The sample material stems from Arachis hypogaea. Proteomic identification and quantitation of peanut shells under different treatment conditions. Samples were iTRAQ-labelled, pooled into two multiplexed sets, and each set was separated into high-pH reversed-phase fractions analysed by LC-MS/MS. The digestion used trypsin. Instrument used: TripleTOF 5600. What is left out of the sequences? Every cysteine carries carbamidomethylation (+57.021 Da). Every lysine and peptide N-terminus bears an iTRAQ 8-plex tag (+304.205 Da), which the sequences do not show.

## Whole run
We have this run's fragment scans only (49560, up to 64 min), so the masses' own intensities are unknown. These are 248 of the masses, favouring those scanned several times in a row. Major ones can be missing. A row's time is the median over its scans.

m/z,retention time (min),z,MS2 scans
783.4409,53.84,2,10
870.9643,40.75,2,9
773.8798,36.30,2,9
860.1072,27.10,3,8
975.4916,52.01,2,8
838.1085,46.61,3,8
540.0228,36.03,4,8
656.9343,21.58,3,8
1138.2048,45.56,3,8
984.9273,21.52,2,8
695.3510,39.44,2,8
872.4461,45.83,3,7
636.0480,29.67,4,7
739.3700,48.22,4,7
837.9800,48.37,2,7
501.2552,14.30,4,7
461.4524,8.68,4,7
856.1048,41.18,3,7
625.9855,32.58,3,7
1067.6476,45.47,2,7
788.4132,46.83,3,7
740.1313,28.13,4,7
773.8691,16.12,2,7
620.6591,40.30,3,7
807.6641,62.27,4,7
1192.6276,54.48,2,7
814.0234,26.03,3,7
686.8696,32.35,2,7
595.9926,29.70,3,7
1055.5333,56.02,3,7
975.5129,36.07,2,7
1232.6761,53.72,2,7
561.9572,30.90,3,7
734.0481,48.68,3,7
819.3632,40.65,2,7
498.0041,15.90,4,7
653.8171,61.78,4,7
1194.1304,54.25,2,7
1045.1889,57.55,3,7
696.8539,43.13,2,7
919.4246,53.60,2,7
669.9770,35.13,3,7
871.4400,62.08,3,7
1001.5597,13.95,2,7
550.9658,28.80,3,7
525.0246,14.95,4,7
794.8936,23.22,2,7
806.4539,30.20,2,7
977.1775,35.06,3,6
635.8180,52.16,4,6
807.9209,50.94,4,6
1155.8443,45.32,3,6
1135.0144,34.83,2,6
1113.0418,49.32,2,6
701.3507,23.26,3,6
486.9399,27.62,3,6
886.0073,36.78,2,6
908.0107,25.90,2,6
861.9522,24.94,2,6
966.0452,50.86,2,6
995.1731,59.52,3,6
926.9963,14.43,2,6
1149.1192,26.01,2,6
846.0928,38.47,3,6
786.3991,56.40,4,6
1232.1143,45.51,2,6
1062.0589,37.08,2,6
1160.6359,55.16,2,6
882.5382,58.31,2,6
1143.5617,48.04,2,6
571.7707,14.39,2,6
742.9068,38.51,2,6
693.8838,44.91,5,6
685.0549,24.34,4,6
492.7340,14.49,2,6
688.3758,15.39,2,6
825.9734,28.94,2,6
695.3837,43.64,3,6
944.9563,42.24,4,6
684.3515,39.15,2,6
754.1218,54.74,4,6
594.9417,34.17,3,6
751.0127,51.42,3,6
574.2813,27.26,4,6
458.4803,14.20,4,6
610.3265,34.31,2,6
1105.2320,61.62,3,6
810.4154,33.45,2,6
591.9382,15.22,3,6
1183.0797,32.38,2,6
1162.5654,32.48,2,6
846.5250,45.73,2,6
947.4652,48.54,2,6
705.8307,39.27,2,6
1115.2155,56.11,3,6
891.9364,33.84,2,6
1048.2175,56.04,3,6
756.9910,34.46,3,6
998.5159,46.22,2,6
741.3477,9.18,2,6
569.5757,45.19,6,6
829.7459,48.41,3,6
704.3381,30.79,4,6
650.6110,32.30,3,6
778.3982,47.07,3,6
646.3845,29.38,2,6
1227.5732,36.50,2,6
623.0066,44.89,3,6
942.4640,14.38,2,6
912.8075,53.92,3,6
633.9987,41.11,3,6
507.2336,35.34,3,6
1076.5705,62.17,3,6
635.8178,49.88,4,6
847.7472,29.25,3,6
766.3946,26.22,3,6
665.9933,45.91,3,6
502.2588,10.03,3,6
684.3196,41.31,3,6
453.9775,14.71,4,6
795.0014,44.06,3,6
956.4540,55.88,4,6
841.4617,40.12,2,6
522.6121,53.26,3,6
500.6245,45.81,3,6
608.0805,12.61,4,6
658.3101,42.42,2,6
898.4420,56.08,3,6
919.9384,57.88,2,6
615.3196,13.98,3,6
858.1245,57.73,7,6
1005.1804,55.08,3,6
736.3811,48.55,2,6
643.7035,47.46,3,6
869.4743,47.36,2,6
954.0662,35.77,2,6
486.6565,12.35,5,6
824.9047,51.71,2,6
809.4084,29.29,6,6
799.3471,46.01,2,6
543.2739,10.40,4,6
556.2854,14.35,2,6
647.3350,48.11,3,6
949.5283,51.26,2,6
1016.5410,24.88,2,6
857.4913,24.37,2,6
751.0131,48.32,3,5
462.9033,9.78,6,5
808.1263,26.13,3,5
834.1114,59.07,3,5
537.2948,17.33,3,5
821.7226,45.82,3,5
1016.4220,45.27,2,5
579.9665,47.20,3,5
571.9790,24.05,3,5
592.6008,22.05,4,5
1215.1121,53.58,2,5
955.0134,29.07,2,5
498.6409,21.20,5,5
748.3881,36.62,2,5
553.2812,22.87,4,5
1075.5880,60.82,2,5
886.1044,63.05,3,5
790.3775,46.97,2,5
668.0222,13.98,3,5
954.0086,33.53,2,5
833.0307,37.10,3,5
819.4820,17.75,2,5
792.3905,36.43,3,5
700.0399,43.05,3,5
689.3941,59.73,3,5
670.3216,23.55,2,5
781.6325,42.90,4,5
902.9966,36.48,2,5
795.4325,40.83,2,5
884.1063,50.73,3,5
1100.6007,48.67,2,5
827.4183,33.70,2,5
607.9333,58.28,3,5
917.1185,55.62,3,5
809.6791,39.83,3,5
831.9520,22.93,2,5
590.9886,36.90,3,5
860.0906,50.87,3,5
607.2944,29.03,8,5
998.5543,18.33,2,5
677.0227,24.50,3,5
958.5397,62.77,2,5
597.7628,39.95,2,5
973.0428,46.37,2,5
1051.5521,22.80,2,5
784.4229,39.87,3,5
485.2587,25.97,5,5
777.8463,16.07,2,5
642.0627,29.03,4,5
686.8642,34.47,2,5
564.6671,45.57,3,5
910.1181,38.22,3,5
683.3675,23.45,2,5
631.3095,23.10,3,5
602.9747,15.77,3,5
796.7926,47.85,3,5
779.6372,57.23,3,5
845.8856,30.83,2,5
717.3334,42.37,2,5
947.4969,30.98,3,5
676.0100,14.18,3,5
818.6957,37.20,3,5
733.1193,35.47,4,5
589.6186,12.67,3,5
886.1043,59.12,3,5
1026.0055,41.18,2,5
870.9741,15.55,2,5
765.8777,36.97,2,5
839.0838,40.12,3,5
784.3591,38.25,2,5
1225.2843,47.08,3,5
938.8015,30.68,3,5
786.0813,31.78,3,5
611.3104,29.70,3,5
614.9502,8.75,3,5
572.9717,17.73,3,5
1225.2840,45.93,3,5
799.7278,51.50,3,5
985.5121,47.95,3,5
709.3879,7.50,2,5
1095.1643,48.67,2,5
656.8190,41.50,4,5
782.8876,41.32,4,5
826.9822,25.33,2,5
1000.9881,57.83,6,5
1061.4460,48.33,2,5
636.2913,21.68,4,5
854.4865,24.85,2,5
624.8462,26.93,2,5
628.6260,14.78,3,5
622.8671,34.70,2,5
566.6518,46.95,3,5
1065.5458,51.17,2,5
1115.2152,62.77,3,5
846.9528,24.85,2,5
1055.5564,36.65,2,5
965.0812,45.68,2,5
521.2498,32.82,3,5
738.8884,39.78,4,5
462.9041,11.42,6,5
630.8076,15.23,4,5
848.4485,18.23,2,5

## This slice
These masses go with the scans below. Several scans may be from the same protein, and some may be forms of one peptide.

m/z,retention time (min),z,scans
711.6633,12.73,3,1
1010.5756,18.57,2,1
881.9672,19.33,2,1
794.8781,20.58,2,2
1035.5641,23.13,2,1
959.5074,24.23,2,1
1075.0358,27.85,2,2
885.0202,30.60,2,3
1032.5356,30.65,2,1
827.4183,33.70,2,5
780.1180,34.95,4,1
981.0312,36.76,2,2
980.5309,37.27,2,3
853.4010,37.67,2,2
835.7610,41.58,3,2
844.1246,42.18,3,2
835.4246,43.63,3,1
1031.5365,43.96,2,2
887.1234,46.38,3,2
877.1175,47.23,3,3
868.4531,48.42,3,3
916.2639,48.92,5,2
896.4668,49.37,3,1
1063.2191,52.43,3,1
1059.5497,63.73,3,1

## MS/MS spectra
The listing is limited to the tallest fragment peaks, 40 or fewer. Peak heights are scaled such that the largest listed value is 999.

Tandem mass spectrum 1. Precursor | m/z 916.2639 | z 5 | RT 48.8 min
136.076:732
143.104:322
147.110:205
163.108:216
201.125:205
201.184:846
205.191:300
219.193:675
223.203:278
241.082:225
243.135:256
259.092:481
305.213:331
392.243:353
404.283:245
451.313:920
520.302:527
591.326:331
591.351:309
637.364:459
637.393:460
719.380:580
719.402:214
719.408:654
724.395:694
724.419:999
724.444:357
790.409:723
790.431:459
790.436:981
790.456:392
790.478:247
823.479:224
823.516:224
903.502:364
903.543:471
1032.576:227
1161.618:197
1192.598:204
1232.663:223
Proposed peptide: SQAQALEEALDVDDLEADKRPEDLMLSYVSGEK, highly likely, 90%
Interpreted peaks: 451.313: y1, 637.393: y3, 724.419: y4, 823.479: y5, 392.243: b1, 520.302: b2, 591.351: b3, 719.402: b4, 790.436: b5, 903.502: b6, 1032.576: b7, 1161.618: b8, 1232.663: b9, 136.076: imm Y, 305.213: whole tag

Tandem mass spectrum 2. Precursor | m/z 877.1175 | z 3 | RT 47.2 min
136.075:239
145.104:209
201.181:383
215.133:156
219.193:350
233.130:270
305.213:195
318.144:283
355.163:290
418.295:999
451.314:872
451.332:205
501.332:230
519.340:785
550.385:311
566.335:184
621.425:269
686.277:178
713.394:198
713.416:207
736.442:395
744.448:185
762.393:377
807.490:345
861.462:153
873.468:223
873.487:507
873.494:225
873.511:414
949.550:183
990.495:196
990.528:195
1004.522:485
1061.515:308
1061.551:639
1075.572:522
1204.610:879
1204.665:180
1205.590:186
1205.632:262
Proposed peptide: LTPQEMAELESFAAADAVK, almost certain, 99%
Interpreted peaks: 451.314: y1, 550.385: y2, 621.425: y3, 736.442: y4, 807.490: y5, 949.550: y7, 713.394: y11++, 418.295: b1, 519.340: b2, 744.448: b4, 873.494: b5, 1004.522: b6, 1075.572: b7, 1204.610: b8, 501.332: b2-H2O, 355.163: int. PQE, 686.277: int. PQEMAE, 305.213: whole tag, 1205.632: b8 iso1

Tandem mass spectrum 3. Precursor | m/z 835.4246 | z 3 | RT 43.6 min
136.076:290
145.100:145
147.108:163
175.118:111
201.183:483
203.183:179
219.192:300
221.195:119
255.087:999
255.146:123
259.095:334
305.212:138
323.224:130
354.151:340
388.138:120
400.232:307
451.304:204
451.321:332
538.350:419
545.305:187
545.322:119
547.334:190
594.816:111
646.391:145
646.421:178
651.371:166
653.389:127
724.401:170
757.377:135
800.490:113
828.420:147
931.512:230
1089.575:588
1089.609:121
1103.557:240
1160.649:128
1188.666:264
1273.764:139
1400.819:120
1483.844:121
Proposed peptide: EIVPGMIVTGM[Oxidation]EVAEIDGAPR, highly likely, 85%
Interpreted peaks: 175.118: y1, 400.232: y4, 757.377: y7, 828.420: y8, 547.334: b2, 646.421: b3, 800.490: b5, 931.512: b6, 255.146: y2-NH3, 305.212: whole tag

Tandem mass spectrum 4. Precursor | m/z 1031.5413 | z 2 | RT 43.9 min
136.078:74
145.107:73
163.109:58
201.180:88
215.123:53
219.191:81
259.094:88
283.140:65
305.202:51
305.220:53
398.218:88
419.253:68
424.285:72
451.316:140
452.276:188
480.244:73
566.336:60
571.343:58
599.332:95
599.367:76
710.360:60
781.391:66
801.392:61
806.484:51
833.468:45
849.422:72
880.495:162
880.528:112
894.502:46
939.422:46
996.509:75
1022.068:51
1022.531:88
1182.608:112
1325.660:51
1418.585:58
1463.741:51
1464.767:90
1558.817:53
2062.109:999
Proposed peptide: FFPWNADPANFK, almost certain, 99%
Interpreted peaks: 451.316: y1, 880.528: y5, 1463.741: y10, 452.276: b1, 599.367: b2, 996.509: b5, 1182.608: b7, 1464.767: b10, 424.285: a1, 571.343: a2, 1022.531: precursor-H2O++, 2062.109: precursor, 283.140: int. PAN

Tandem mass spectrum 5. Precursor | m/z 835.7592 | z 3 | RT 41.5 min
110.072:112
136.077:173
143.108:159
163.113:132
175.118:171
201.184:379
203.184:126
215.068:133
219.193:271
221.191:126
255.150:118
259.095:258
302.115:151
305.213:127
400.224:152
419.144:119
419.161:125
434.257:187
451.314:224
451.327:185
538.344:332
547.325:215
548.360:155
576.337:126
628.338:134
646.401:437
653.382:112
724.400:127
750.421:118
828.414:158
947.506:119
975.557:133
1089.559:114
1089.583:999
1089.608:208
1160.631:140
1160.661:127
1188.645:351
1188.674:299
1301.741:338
Proposed peptide: EIVPGM[Oxidation]IVTGMEVAEIDGAPR isolated at M+1, more likely than not, 80%
Interpreted peaks: 175.118: y1, 400.224: y4, 628.338: y6, 828.414: y8, 434.257: b1, 547.325: b2, 646.401: b3, 947.506: b6, 255.150: y2-NH3, 302.115: int. PGM[Oxidation], 419.161: int. TGME, 305.213: whole tag

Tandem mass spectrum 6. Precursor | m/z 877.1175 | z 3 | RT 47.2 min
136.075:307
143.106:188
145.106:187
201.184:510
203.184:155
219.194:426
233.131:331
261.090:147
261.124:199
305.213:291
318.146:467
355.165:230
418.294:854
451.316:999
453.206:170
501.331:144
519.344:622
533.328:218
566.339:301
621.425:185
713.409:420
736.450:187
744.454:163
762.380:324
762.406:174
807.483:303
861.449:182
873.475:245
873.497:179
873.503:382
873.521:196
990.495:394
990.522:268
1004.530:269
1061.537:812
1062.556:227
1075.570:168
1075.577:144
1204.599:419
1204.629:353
Same precursor as scan 2 and at about the same time. Shared peaks include scan 2's b6, b7, b8, y1, y3, y4, y5 and y11++.
Proposed peptide: LTPQEMAELESFAAADAVK, almost certain, 99%
Interpreted peaks: 451.316: y1, 621.425: y3, 736.450: y4, 807.483: y5, 713.409: y11++, 418.294: b1, 519.344: b2, 744.454: b4, 873.497: b5, 1004.530: b6, 1075.577: b7, 1204.629: b8, 501.331: b2-H2O, 355.165: int. PQE, 305.213: whole tag

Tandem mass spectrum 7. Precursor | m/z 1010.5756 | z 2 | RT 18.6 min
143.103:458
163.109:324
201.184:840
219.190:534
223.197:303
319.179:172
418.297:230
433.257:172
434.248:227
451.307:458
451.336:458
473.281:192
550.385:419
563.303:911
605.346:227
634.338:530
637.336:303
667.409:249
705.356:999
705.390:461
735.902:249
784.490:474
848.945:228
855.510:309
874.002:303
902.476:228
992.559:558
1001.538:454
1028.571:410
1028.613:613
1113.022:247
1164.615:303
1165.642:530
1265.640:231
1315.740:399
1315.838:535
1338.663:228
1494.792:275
Proposed peptide: EEAAPLIHAAYVK, almost certain, 99%
Interpreted peaks: 451.307: y1, 550.385: y2, 784.490: y4, 855.510: y5, 992.559: y6, 1315.838: y9, 434.248: b1, 563.303: b2, 634.338: b3, 705.356: b4, 1028.613: b7, 1165.642: b8, 735.902: b11++

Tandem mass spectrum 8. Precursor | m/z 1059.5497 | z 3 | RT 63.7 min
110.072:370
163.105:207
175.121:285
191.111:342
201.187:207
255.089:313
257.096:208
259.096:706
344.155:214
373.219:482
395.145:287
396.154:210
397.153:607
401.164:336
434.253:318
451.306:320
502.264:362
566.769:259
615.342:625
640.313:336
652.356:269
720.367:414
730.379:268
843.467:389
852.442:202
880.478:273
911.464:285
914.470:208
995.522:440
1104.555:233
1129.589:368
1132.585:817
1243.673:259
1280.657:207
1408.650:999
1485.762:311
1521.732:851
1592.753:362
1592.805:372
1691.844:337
Proposed peptide: EAFVEDHFELAVELLSQAIDIEPTR isolated at M+1, highly likely, 95%
Interpreted peaks: 175.121: y1, 373.219: y3, 502.264: y4, 615.342: y5, 730.379: y6, 843.467: y7, 914.470: y8, 1129.589: y10, 434.253: b1, 652.356: b3, 880.478: b5, 995.522: b6, 1132.585: b7, 566.769: b7++, 640.313: b8++, 1408.650: b9, 1521.732: b10, 1592.805: b11, 1691.844: b12, 1104.555: a7, 110.072: imm H

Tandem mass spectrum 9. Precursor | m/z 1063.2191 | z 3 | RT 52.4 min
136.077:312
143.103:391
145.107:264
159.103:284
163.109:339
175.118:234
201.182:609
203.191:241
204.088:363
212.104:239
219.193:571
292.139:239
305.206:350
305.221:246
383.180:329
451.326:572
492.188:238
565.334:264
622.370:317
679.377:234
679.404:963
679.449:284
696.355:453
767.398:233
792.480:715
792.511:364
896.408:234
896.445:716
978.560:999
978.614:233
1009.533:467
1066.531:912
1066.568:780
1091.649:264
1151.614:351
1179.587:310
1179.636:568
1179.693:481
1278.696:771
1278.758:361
Proposed peptide: PYMAELGLVGDGPNSYQIWLGGNK, almost certain, 99%
Interpreted peaks: 451.326: y1, 622.370: y3, 679.404: y4, 792.480: y5, 978.560: y6, 1091.649: y7, 565.334: b2, 696.355: b3, 767.398: b4, 896.445: b5, 1009.533: b6, 1066.568: b7, 1179.636: b8, 1278.696: b9, 212.104: int. PN, 136.077: imm Y

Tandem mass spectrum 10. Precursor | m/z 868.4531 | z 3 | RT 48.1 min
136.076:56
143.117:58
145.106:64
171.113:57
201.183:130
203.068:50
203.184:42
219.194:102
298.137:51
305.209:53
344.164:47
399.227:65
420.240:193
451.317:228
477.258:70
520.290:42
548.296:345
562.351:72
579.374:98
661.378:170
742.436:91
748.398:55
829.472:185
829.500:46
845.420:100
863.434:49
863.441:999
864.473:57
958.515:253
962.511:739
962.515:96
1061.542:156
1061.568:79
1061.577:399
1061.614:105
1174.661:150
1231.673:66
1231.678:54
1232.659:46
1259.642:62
Proposed peptide: DGALSDVVLGLDSVESYQK, almost certain, 99%
Interpreted peaks: 451.317: y1, 579.374: y2, 742.436: y3, 829.472: y4, 958.515: y5, 1259.642: y8, 420.240: b1, 477.258: b2, 548.296: b3, 661.378: b4, 863.441: b6, 962.511: b7, 1061.577: b8, 1174.661: b9, 1231.678: b10, 562.351: y2-NH3, 845.420: b6-H2O, 143.117: int. LG-CO, 171.113: int. LG, 203.068: int. SD, 399.227: int. LGLD, 136.076: imm Y, 305.209: whole tag

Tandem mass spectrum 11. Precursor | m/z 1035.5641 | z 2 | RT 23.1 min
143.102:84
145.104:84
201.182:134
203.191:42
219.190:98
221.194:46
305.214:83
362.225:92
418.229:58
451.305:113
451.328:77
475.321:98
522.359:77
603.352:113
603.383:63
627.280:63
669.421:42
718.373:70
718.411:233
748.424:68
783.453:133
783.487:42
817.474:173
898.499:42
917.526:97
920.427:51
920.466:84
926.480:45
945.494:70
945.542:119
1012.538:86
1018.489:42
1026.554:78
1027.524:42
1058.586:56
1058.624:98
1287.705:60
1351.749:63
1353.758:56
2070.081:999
Proposed peptide: GLQDVQINDNFAK, almost certain, 99%
Interpreted peaks: 451.328: y1, 522.359: y2, 669.421: y3, 783.453: y4, 898.499: y5, 1012.538: y6, 362.225: b1, 475.321: b2, 603.383: b3, 718.411: b4, 817.474: b5, 945.542: b6, 1058.624: b7, 1287.705: b9, 1026.554: precursor-H2O++, 305.214: whole tag

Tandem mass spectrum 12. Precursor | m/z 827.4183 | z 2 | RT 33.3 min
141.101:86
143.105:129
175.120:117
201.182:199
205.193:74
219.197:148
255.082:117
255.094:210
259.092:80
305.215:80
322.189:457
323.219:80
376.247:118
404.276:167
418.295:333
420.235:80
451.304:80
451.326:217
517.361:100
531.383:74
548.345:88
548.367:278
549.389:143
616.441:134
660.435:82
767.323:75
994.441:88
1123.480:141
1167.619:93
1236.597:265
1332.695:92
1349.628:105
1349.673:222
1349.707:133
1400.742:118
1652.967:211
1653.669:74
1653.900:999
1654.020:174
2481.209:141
Proposed peptide: LIENLSENDFR, almost certain, 99%
Interpreted peaks: 175.120: y1, 322.189: y2, 767.323: y6, 994.441: y8, 1123.480: y9, 1236.597: y10, 418.295: b1, 531.383: b2, 660.435: b3, 1332.695: b9, 305.215: whole tag

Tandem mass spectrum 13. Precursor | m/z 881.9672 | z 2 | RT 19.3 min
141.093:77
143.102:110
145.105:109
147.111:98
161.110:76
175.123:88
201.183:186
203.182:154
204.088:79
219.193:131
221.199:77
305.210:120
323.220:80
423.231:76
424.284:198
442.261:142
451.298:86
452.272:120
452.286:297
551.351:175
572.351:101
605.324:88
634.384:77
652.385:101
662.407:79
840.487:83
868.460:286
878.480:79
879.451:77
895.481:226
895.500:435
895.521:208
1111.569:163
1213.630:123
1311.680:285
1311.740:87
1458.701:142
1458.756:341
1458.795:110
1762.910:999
Proposed peptide: FVTSEPPEVVQAR, almost certain, 99%
Interpreted peaks: 175.123: y1, 572.351: y5, 895.500: y8, 1111.569: y10, 1311.680: y12, 452.286: b1, 551.351: b2, 652.385: b3, 868.460: b5, 878.480: y8-NH3, 634.384: b3-H2O, 424.284: a1, 840.487: a5, 305.210: whole tag

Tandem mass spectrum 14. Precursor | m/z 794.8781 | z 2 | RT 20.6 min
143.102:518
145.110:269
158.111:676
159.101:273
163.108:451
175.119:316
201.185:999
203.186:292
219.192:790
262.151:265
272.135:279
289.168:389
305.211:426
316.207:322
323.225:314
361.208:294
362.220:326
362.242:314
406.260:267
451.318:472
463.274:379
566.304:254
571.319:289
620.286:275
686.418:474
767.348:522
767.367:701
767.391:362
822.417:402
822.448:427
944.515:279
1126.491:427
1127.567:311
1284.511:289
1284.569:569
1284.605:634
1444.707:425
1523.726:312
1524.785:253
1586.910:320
Proposed peptide: GTPFDFTTENR, almost certain, 99%
Interpreted peaks: 175.119: y1, 289.168: y2, 620.286: y5, 767.367: y6, 1126.491: y9, 362.242: b1, 463.274: b2, 822.417: b5, 272.135: y2-NH3, 305.211: whole tag

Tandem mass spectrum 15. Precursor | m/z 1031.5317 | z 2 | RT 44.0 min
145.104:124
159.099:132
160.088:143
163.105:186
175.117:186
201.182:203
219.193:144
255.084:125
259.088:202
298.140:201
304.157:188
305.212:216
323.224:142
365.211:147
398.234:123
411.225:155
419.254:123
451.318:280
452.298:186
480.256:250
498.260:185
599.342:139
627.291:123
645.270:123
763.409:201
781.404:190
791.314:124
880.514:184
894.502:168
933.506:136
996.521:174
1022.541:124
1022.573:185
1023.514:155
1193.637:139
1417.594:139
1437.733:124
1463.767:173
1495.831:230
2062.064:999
The same precursor as scan 4 and at about the same time. The peaks in common include that scan's b5, y1, y5 and y10.
Proposed peptide: FFPWNADPANFK, almost certain, 99%
Interpreted peaks: 451.318: y1, 880.514: y5, 498.260: y6++, 1463.767: y10, 452.298: b1, 599.342: b2, 996.521: b5, 1022.541: precursor-H2O++, 305.212: whole tag

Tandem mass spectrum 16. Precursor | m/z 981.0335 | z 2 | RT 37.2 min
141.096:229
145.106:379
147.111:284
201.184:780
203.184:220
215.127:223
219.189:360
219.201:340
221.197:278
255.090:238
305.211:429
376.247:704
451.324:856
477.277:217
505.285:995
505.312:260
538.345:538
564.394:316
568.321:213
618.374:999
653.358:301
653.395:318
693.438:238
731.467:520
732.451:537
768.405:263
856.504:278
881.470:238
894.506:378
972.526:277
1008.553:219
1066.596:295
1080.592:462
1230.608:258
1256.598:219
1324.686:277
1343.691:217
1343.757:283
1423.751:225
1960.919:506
Proposed peptide: AEILYN[Deamidated]AIDDSK, less likely, 30%
Interpreted peaks: 451.324: y1, 538.345: y2, 653.395: y3, 768.405: y4, 881.470: y5, 1230.608: y8, 1343.691: y9, 376.247: b1, 505.285: b2, 618.374: b3, 731.467: b4, 894.506: b5, 1080.592: b7, 1423.751: b10, 972.526: precursor-NH3++, 305.211: whole tag

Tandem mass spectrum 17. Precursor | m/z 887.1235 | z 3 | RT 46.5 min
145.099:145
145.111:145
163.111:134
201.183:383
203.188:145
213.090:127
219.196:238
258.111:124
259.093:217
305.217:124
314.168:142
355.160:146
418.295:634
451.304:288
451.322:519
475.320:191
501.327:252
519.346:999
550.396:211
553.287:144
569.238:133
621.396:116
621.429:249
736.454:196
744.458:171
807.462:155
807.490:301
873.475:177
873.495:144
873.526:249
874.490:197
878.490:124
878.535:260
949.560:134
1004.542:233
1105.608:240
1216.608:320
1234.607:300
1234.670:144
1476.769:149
Proposed peptide: LTPQEMTELESFAAADAVK, almost certain, 99%
Interpreted peaks: 451.322: y1, 550.396: y2, 621.429: y3, 736.454: y4, 807.490: y5, 878.535: y6, 949.560: y7, 418.295: b1, 519.346: b2, 744.458: b4, 873.495: b5, 1004.542: b6, 1105.608: b7, 1234.607: b8, 1476.769: b10, 501.327: b2-H2O, 1216.608: b8-H2O, 258.111: int. QE, 355.160: int. PQE, 305.217: whole tag

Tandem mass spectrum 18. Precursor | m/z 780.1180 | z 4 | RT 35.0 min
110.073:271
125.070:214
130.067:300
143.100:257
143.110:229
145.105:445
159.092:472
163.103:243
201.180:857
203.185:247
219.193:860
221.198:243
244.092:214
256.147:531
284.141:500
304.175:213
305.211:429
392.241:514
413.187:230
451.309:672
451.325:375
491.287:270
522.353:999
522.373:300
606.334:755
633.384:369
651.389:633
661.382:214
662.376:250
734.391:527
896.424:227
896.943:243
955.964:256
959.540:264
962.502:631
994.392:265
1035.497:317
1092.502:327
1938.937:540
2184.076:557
Proposed peptide: SVDQIDLDTDRDNFMNPWEAK, almost certain, 99%
Interpreted peaks: 451.325: y1, 522.353: y2, 651.389: y3, 392.241: b1, 606.334: b3, 734.391: b4, 962.502: b6, 896.424: b13++, 1938.937: b14, 1035.497: b15++, 1092.502: b16++, 633.384: y3-H2O, 955.964: y13-NH3++, 244.092: int. DQ, 256.147: int. PW-CO, 284.141: int. PW, 159.092: imm W, 305.211: whole tag

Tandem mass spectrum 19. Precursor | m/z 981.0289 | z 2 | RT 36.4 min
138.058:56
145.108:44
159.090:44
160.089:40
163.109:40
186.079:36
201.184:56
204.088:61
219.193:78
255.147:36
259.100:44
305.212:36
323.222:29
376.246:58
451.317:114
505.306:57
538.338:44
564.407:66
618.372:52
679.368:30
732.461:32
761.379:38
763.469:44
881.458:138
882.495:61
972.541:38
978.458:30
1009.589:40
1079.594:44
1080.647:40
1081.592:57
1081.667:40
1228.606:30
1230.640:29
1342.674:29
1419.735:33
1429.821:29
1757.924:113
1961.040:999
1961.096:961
Proposed peptide: AEILYNAIDDSK isolated at M+1, highly likely, 85%
Interpreted peaks: 451.317: y1, 538.338: y2, 881.458: y5, 1342.674: y9, 376.246: b1, 505.306: b2, 618.372: b3, 1079.594: b7, 305.212: whole tag

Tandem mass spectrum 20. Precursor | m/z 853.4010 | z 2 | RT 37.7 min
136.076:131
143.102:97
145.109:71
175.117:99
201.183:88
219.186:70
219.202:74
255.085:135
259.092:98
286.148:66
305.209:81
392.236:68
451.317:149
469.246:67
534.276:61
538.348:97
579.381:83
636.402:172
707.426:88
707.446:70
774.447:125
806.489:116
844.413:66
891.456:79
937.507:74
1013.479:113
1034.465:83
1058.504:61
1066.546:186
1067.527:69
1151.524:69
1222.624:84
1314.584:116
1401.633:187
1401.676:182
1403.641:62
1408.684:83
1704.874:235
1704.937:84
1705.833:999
Proposed peptide: SYMEIMNMVQR, almost certain, 99%
Interpreted peaks: 175.117: y1, 891.456: y7, 1151.524: y9, 1314.584: y10, 392.236: b1, 1403.641: b9, 286.148: y2-NH3, 844.413: precursor-H2O++, 1705.833: precursor, 136.076: imm Y, 305.209: whole tag
Likely interfering peptide: AVGNAGYEVGADVSGVVAGGAK, charge 3, m/z 852.78; its peaks: 451.317: y1, 707.426: y5, 806.489: y6, 1066.546: b8, 1222.624: b10, 1408.684: b12

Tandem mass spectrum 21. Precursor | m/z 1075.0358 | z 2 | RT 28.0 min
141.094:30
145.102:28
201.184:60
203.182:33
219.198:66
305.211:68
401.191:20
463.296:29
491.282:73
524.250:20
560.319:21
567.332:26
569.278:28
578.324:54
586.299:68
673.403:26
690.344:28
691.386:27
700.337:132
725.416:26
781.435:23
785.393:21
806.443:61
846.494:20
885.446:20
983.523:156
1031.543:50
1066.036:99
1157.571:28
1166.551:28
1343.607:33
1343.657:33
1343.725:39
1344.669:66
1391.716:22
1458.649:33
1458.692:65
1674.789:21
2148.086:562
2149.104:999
Proposed peptide: WSIDGSTDAIVNPANER, highly likely, 90%
Interpreted peaks: 586.299: y5, 700.337: y6, 983.523: y9, 1343.657: y13, 1458.692: y14, 491.282: b1, 578.324: b2, 691.386: b3, 806.443: b4, 1166.551: b8, 401.191: y3-NH3, 569.278: y5-NH3, 560.319: b2-H2O, 673.403: b3-H2O, 463.296: a1, 1066.036: precursor-H2O++, 2149.104: precursor, 305.211: whole tag

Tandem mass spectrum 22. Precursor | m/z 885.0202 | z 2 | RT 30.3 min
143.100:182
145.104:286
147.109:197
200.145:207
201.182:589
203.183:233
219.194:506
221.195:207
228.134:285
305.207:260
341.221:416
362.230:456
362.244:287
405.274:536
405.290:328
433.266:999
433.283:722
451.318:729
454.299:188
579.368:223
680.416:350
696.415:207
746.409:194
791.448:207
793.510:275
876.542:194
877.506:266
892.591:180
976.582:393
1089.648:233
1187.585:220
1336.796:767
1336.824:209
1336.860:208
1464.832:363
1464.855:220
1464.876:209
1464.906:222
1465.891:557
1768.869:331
Proposed peptide: GAPFSLVLTQK, almost certain, 99%
Interpreted peaks: 451.318: y1, 579.368: y2, 680.416: y3, 793.510: y4, 892.591: y5, 1336.824: y9, 362.230: b1, 433.266: b2, 877.506: b6, 976.582: b7, 1089.648: b8, 746.409: b5-H2O, 405.274: a2, 876.542: precursor-NH3++, 305.207: whole tag

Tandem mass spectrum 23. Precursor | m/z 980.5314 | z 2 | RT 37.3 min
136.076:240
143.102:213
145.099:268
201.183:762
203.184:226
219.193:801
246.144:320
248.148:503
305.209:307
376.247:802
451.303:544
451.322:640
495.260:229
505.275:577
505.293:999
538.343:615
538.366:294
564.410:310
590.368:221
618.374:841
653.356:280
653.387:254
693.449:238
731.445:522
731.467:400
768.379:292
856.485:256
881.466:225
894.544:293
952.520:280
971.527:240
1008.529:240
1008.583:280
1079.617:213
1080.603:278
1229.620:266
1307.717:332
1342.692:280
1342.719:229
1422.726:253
Proposed peptide: AEILYNAIDDSK, almost certain, 99%
Interpreted peaks: 451.322: y1, 538.343: y2, 653.387: y3, 768.379: y4, 881.466: y5, 952.520: y6, 1229.620: y8, 1342.719: y9, 376.247: b1, 505.293: b2, 618.374: b3, 731.467: b4, 894.544: b5, 1008.583: b6, 1079.617: b7, 1307.717: b9, 1422.726: b10, 590.368: a3, 971.527: precursor-H2O++, 136.076: imm Y, 305.209: whole tag, 1080.603: b7 iso1

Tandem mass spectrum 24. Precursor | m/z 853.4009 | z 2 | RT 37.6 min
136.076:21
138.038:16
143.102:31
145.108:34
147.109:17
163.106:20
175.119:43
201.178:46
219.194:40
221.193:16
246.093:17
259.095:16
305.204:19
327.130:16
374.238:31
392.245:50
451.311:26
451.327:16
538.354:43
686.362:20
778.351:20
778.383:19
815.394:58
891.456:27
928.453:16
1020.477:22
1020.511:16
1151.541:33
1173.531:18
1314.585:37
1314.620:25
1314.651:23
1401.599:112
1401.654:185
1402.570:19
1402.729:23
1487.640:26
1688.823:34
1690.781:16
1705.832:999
The same precursor as scan 20 and at about the same time. Shared peaks include scan 20's b1, y1, y7, y9 and y10.
Proposed peptide: SYMEIMNMVQR, almost certain, 99%
Interpreted peaks: 175.119: y1, 778.383: y6, 891.456: y7, 1020.511: y8, 1151.541: y9, 1314.585: y10, 392.245: b1, 686.362: b3, 815.394: b4, 928.453: b5, 1173.531: b7, 1705.832: precursor, 136.076: imm Y

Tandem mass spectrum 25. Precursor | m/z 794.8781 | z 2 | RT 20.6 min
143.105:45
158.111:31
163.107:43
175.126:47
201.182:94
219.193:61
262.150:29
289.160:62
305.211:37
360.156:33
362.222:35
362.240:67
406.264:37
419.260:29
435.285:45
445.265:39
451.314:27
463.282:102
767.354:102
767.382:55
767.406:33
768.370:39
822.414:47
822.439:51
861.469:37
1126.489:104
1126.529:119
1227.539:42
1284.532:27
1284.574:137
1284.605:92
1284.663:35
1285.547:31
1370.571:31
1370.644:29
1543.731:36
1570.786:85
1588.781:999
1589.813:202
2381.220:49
The same precursor as scan 14 and at about the same time. Shared peaks include scan 14's b1, b2, y1, y2 and y6.
Proposed peptide: GTPFDFTTENR, almost certain, 99%
Interpreted peaks: 175.126: y1, 289.160: y2, 767.382: y6, 1126.529: y9, 1227.539: y10, 362.240: b1, 463.282: b2, 822.439: b5, 445.265: b2-H2O, 435.285: a2, 305.211: whole tag

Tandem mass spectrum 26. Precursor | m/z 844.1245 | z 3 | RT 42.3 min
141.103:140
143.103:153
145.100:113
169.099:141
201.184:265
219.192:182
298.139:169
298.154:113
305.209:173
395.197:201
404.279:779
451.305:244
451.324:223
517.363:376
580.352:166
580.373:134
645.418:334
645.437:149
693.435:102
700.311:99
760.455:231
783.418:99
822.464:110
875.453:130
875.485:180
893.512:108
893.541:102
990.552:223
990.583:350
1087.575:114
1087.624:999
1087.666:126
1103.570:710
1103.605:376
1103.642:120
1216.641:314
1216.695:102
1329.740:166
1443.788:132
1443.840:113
Proposed peptide: VLQN[Deamidated]DIDLLNPPAELEK, almost certain, 98%
Interpreted peaks: 451.324: y1, 580.352: y2, 693.435: y3, 822.464: y4, 893.512: y5, 990.583: y6, 1087.624: y7, 404.279: b1, 517.363: b2, 645.418: b3, 760.455: b4, 875.485: b5, 1103.605: b7, 1216.695: b8, 1329.740: b9, 1443.788: b10, 141.103: int. PA-CO, 169.099: int. PA, 298.139: int. PAE, 395.197: int. PPAE, 305.209: whole tag

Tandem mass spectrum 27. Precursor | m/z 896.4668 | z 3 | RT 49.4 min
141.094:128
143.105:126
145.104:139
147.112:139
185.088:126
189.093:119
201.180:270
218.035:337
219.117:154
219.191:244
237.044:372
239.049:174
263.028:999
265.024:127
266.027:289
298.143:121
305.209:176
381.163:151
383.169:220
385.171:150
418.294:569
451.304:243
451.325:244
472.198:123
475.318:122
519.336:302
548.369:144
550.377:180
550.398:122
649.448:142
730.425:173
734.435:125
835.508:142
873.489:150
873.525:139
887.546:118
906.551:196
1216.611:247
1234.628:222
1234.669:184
Proposed peptide: LTPQEMTELESFAAADVVK, almost certain, 99%
Interpreted peaks: 451.325: y1, 550.377: y2, 649.448: y3, 835.508: y5, 906.551: y6, 418.294: b1, 519.336: b2, 873.489: b5, 1234.628: b8, 1216.611: b8-H2O, 305.209: whole tag

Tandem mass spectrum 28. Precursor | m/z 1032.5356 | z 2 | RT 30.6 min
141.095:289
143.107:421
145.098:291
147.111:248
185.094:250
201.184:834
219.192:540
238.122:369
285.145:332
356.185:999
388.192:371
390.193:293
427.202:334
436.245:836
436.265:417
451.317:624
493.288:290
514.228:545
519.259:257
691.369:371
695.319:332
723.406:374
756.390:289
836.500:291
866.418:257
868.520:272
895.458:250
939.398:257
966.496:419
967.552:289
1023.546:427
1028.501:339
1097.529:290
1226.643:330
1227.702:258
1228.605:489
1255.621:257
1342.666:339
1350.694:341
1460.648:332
Proposed peptide: MGPTFGAMMISGQK, almost certain, 99%
Interpreted peaks: 451.317: y1, 723.406: y4, 836.500: y5, 967.552: y6, 1226.643: y9, 436.245: b1, 691.369: b4, 895.458: b6, 966.496: b7, 1097.529: b8, 1228.605: b9, 1023.546: precursor-H2O++

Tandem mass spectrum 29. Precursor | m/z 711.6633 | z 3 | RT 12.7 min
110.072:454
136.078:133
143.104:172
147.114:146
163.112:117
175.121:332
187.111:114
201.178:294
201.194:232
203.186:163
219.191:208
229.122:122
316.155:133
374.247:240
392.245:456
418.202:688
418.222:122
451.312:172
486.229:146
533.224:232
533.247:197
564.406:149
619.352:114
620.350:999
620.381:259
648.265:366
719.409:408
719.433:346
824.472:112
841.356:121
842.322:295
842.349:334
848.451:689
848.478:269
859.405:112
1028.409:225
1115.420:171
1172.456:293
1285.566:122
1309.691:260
Proposed peptide: SLDVEIGSADGHDDGGER, almost certain, 99%
Interpreted peaks: 175.121: y1, 418.202: y4, 533.224: y5, 648.265: y6, 842.349: y8, 1028.409: y10, 1115.420: y11, 1172.456: y12, 1285.566: y13, 392.245: b1, 620.350: b3, 719.433: b4, 848.478: b5, 229.122: int. LD, 110.072: imm H

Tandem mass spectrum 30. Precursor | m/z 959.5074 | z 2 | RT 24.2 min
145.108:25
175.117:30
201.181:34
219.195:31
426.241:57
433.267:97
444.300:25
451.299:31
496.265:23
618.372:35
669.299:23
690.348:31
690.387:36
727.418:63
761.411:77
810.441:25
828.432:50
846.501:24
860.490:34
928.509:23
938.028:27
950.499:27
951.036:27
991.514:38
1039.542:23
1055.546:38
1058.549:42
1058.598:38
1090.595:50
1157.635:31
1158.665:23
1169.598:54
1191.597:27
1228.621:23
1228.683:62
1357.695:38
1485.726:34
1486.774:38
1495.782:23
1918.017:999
Proposed peptide: QQEAVMVTPGEVLGR, almost certain, 99%
Interpreted peaks: 175.117: y1, 444.300: y4, 727.418: y7, 828.432: y8, 1058.549: y10, 1157.635: y11, 1228.683: y12, 1357.695: y13, 1485.726: y14, 433.267: b1, 690.387: b3, 761.411: b4, 860.490: b5, 991.514: b6, 1090.595: b7, 1191.597: b8, 810.441: y8-H2O, 950.499: precursor-H2O++, 951.036: precursor-NH3++, 1918.017: precursor

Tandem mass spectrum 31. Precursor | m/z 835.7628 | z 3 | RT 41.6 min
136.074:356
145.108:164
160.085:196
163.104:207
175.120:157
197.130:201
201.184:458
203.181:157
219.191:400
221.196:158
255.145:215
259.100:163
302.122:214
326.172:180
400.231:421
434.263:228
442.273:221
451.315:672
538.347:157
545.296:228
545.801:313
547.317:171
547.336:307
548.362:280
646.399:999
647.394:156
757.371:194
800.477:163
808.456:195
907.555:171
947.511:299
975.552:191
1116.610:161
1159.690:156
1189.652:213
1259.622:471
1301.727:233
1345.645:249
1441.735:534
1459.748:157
Proposed peptide: EIVPGM[Oxidation]IVTGMEVAEIDGAPR isolated at M+1, highly likely, 90%
Interpreted peaks: 175.120: y1, 400.231: y4, 757.371: y7, 1345.645: y13, 434.263: b1, 547.336: b2, 646.399: b3, 800.477: b5, 947.511: b6, 1159.690: b8, 255.145: y2-NH3, 326.172: y3-NH3, 302.122: int. PGM[Oxidation], 647.394: b3 iso1

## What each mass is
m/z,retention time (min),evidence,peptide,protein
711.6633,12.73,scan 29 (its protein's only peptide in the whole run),SLDVEIGSADGHDDGGER,HECT-type E3 ubiquitin transferase (A0A444Y9S2) (rests on one peptide)
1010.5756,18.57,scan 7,EEAAPLIHAAYVK,Eukaryotic translation initiation factor 3 subunit A (A0A444YMJ1)
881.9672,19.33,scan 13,FVTSEPPEVVQAR,"Sulfite reductase [ferredoxin], chloroplastic (A0A445A5G2)"
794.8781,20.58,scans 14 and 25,GTPFDFTTENR,a variant or close relative of Aldose 1-epimerase (A0A445D1Z9)
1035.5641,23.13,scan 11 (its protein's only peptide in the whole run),GLQDVQINDNFAK,SKI-interacting protein SKIP SNW domain-containing protein (A0A444YZQ5) (rests on one peptide)
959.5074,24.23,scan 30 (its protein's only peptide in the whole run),QQEAVMVTPGEVLGR,Exosome complex component (A0A444XNT4) (rests on one peptide)
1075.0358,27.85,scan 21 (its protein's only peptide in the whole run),WSIDGSTDAIVNPANER,Macro domain-containing protein (A0A444YU81) (rests on one peptide)
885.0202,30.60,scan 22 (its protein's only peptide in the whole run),GAPFSLVLTQK,3-hydroxyisobutyryl-CoA hydrolase (A0A445DXE5) (rests on one peptide)
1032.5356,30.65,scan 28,MGPTFGAMMISGQK,THI1
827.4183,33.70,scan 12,LIENLSENDFR,SWIM-type domain-containing protein (A0A445DAI2)
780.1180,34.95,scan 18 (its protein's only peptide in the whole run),SVDQIDLDTDRDNFMNPWEAK,ATP-dependent Clp protease proteolytic subunit (A0A445DDN5) (rests on one peptide)
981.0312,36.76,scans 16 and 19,AEILYNAIDDSK isolated at M+1,Phosphoserine aminotransferase (A0A444WUY4)
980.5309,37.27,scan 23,AEILYNAIDDSK,Phosphoserine aminotransferase (A0A444WUY4)
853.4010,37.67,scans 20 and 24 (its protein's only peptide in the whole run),SYMEIMNMVQR,Peroxisomal membrane protein PEX14 (A0A445EPS2) (rests on one peptide)
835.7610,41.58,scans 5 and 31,EIVPGM[Oxidation]IVTGMEVAEIDGAPR isolated at M+1,THI1
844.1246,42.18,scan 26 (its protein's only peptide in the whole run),VLQN[Deamidated]DIDLLNPPAELEK,40S ribosomal protein S27 (A0A445BWT3) (rests on one peptide)
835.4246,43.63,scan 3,EIVPGMIVTGM[Oxidation]EVAEIDGAPR,THI1
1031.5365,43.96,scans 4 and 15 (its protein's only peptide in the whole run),FFPWNADPANFK,Photolyase/cryptochrome alpha/beta domain-containing protein (A0A445BIA0) (rests on one peptide)
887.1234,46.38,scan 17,LTPQEMTELESFAAADAVK,SWIM-type domain-containing protein (A0A445DAI2)
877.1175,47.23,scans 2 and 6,LTPQEMAELESFAAADAVK,SWIM-type domain-containing protein (A0A445DAI2)
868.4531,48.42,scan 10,DGALSDVVLGLDSVESYQK,Aldose 1-epimerase (A0A445D1Z9)
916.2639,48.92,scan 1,SQAQALEEALDVDDLEADKRPEDLMLSYVSGEK,Eukaryotic translation initiation factor 3 subunit A (A0A444YMJ1)
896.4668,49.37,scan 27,LTPQEMTELESFAAADVVK,SWIM-type domain-containing protein (A0A445DAI2)
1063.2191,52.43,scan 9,PYMAELGLVGDGPNSYQIWLGGNK,"Sulfite reductase [ferredoxin], chloroplastic (A0A445A5G2)"
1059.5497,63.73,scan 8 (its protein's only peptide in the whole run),EAFVEDHFELAVELLSQAIDIEPTR isolated at M+1,Protein SGT1 homolog (A0A444YXB6) (rests on one peptide)

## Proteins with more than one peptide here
- Scans 1 and 7: 2 peptides of Eukaryotic translation initiation factor 3 subunit A (Ahy_B06g081995, A0A444YMJ1). These scans cover residues 105-137 and 698-710 of its 961 residues.
- Scans 2, 6, 12, 17 and 27: 4 peptides of SWIM-type domain-containing protein (Ahy_A04g017250, A0A445DAI2). These scans cover residues 299-317, 648-666, 931-941 and 1987-2005 of its 2550 residues.
- Scans 3, 28 and 31: 2 peptides of Thiamine thiazole synthase, chloroplastic (THI1, A0A445D891). These scans cover residues 276-310 of its 351 residues. Scan 5 may belong here too.
- Scans 9 and 13: 2 peptides of Sulfite reductase [ferredoxin], chloroplastic (Ahy_B03g067018, A0A445A5G2). These scans cover residues 243-255 and 551-574 of its 688 residues.
- Scans 10, 14 and 25: 2 peptides of Aldose 1-epimerase (Ahy_A05g022821, A0A445D1Z9) or of its close relatives.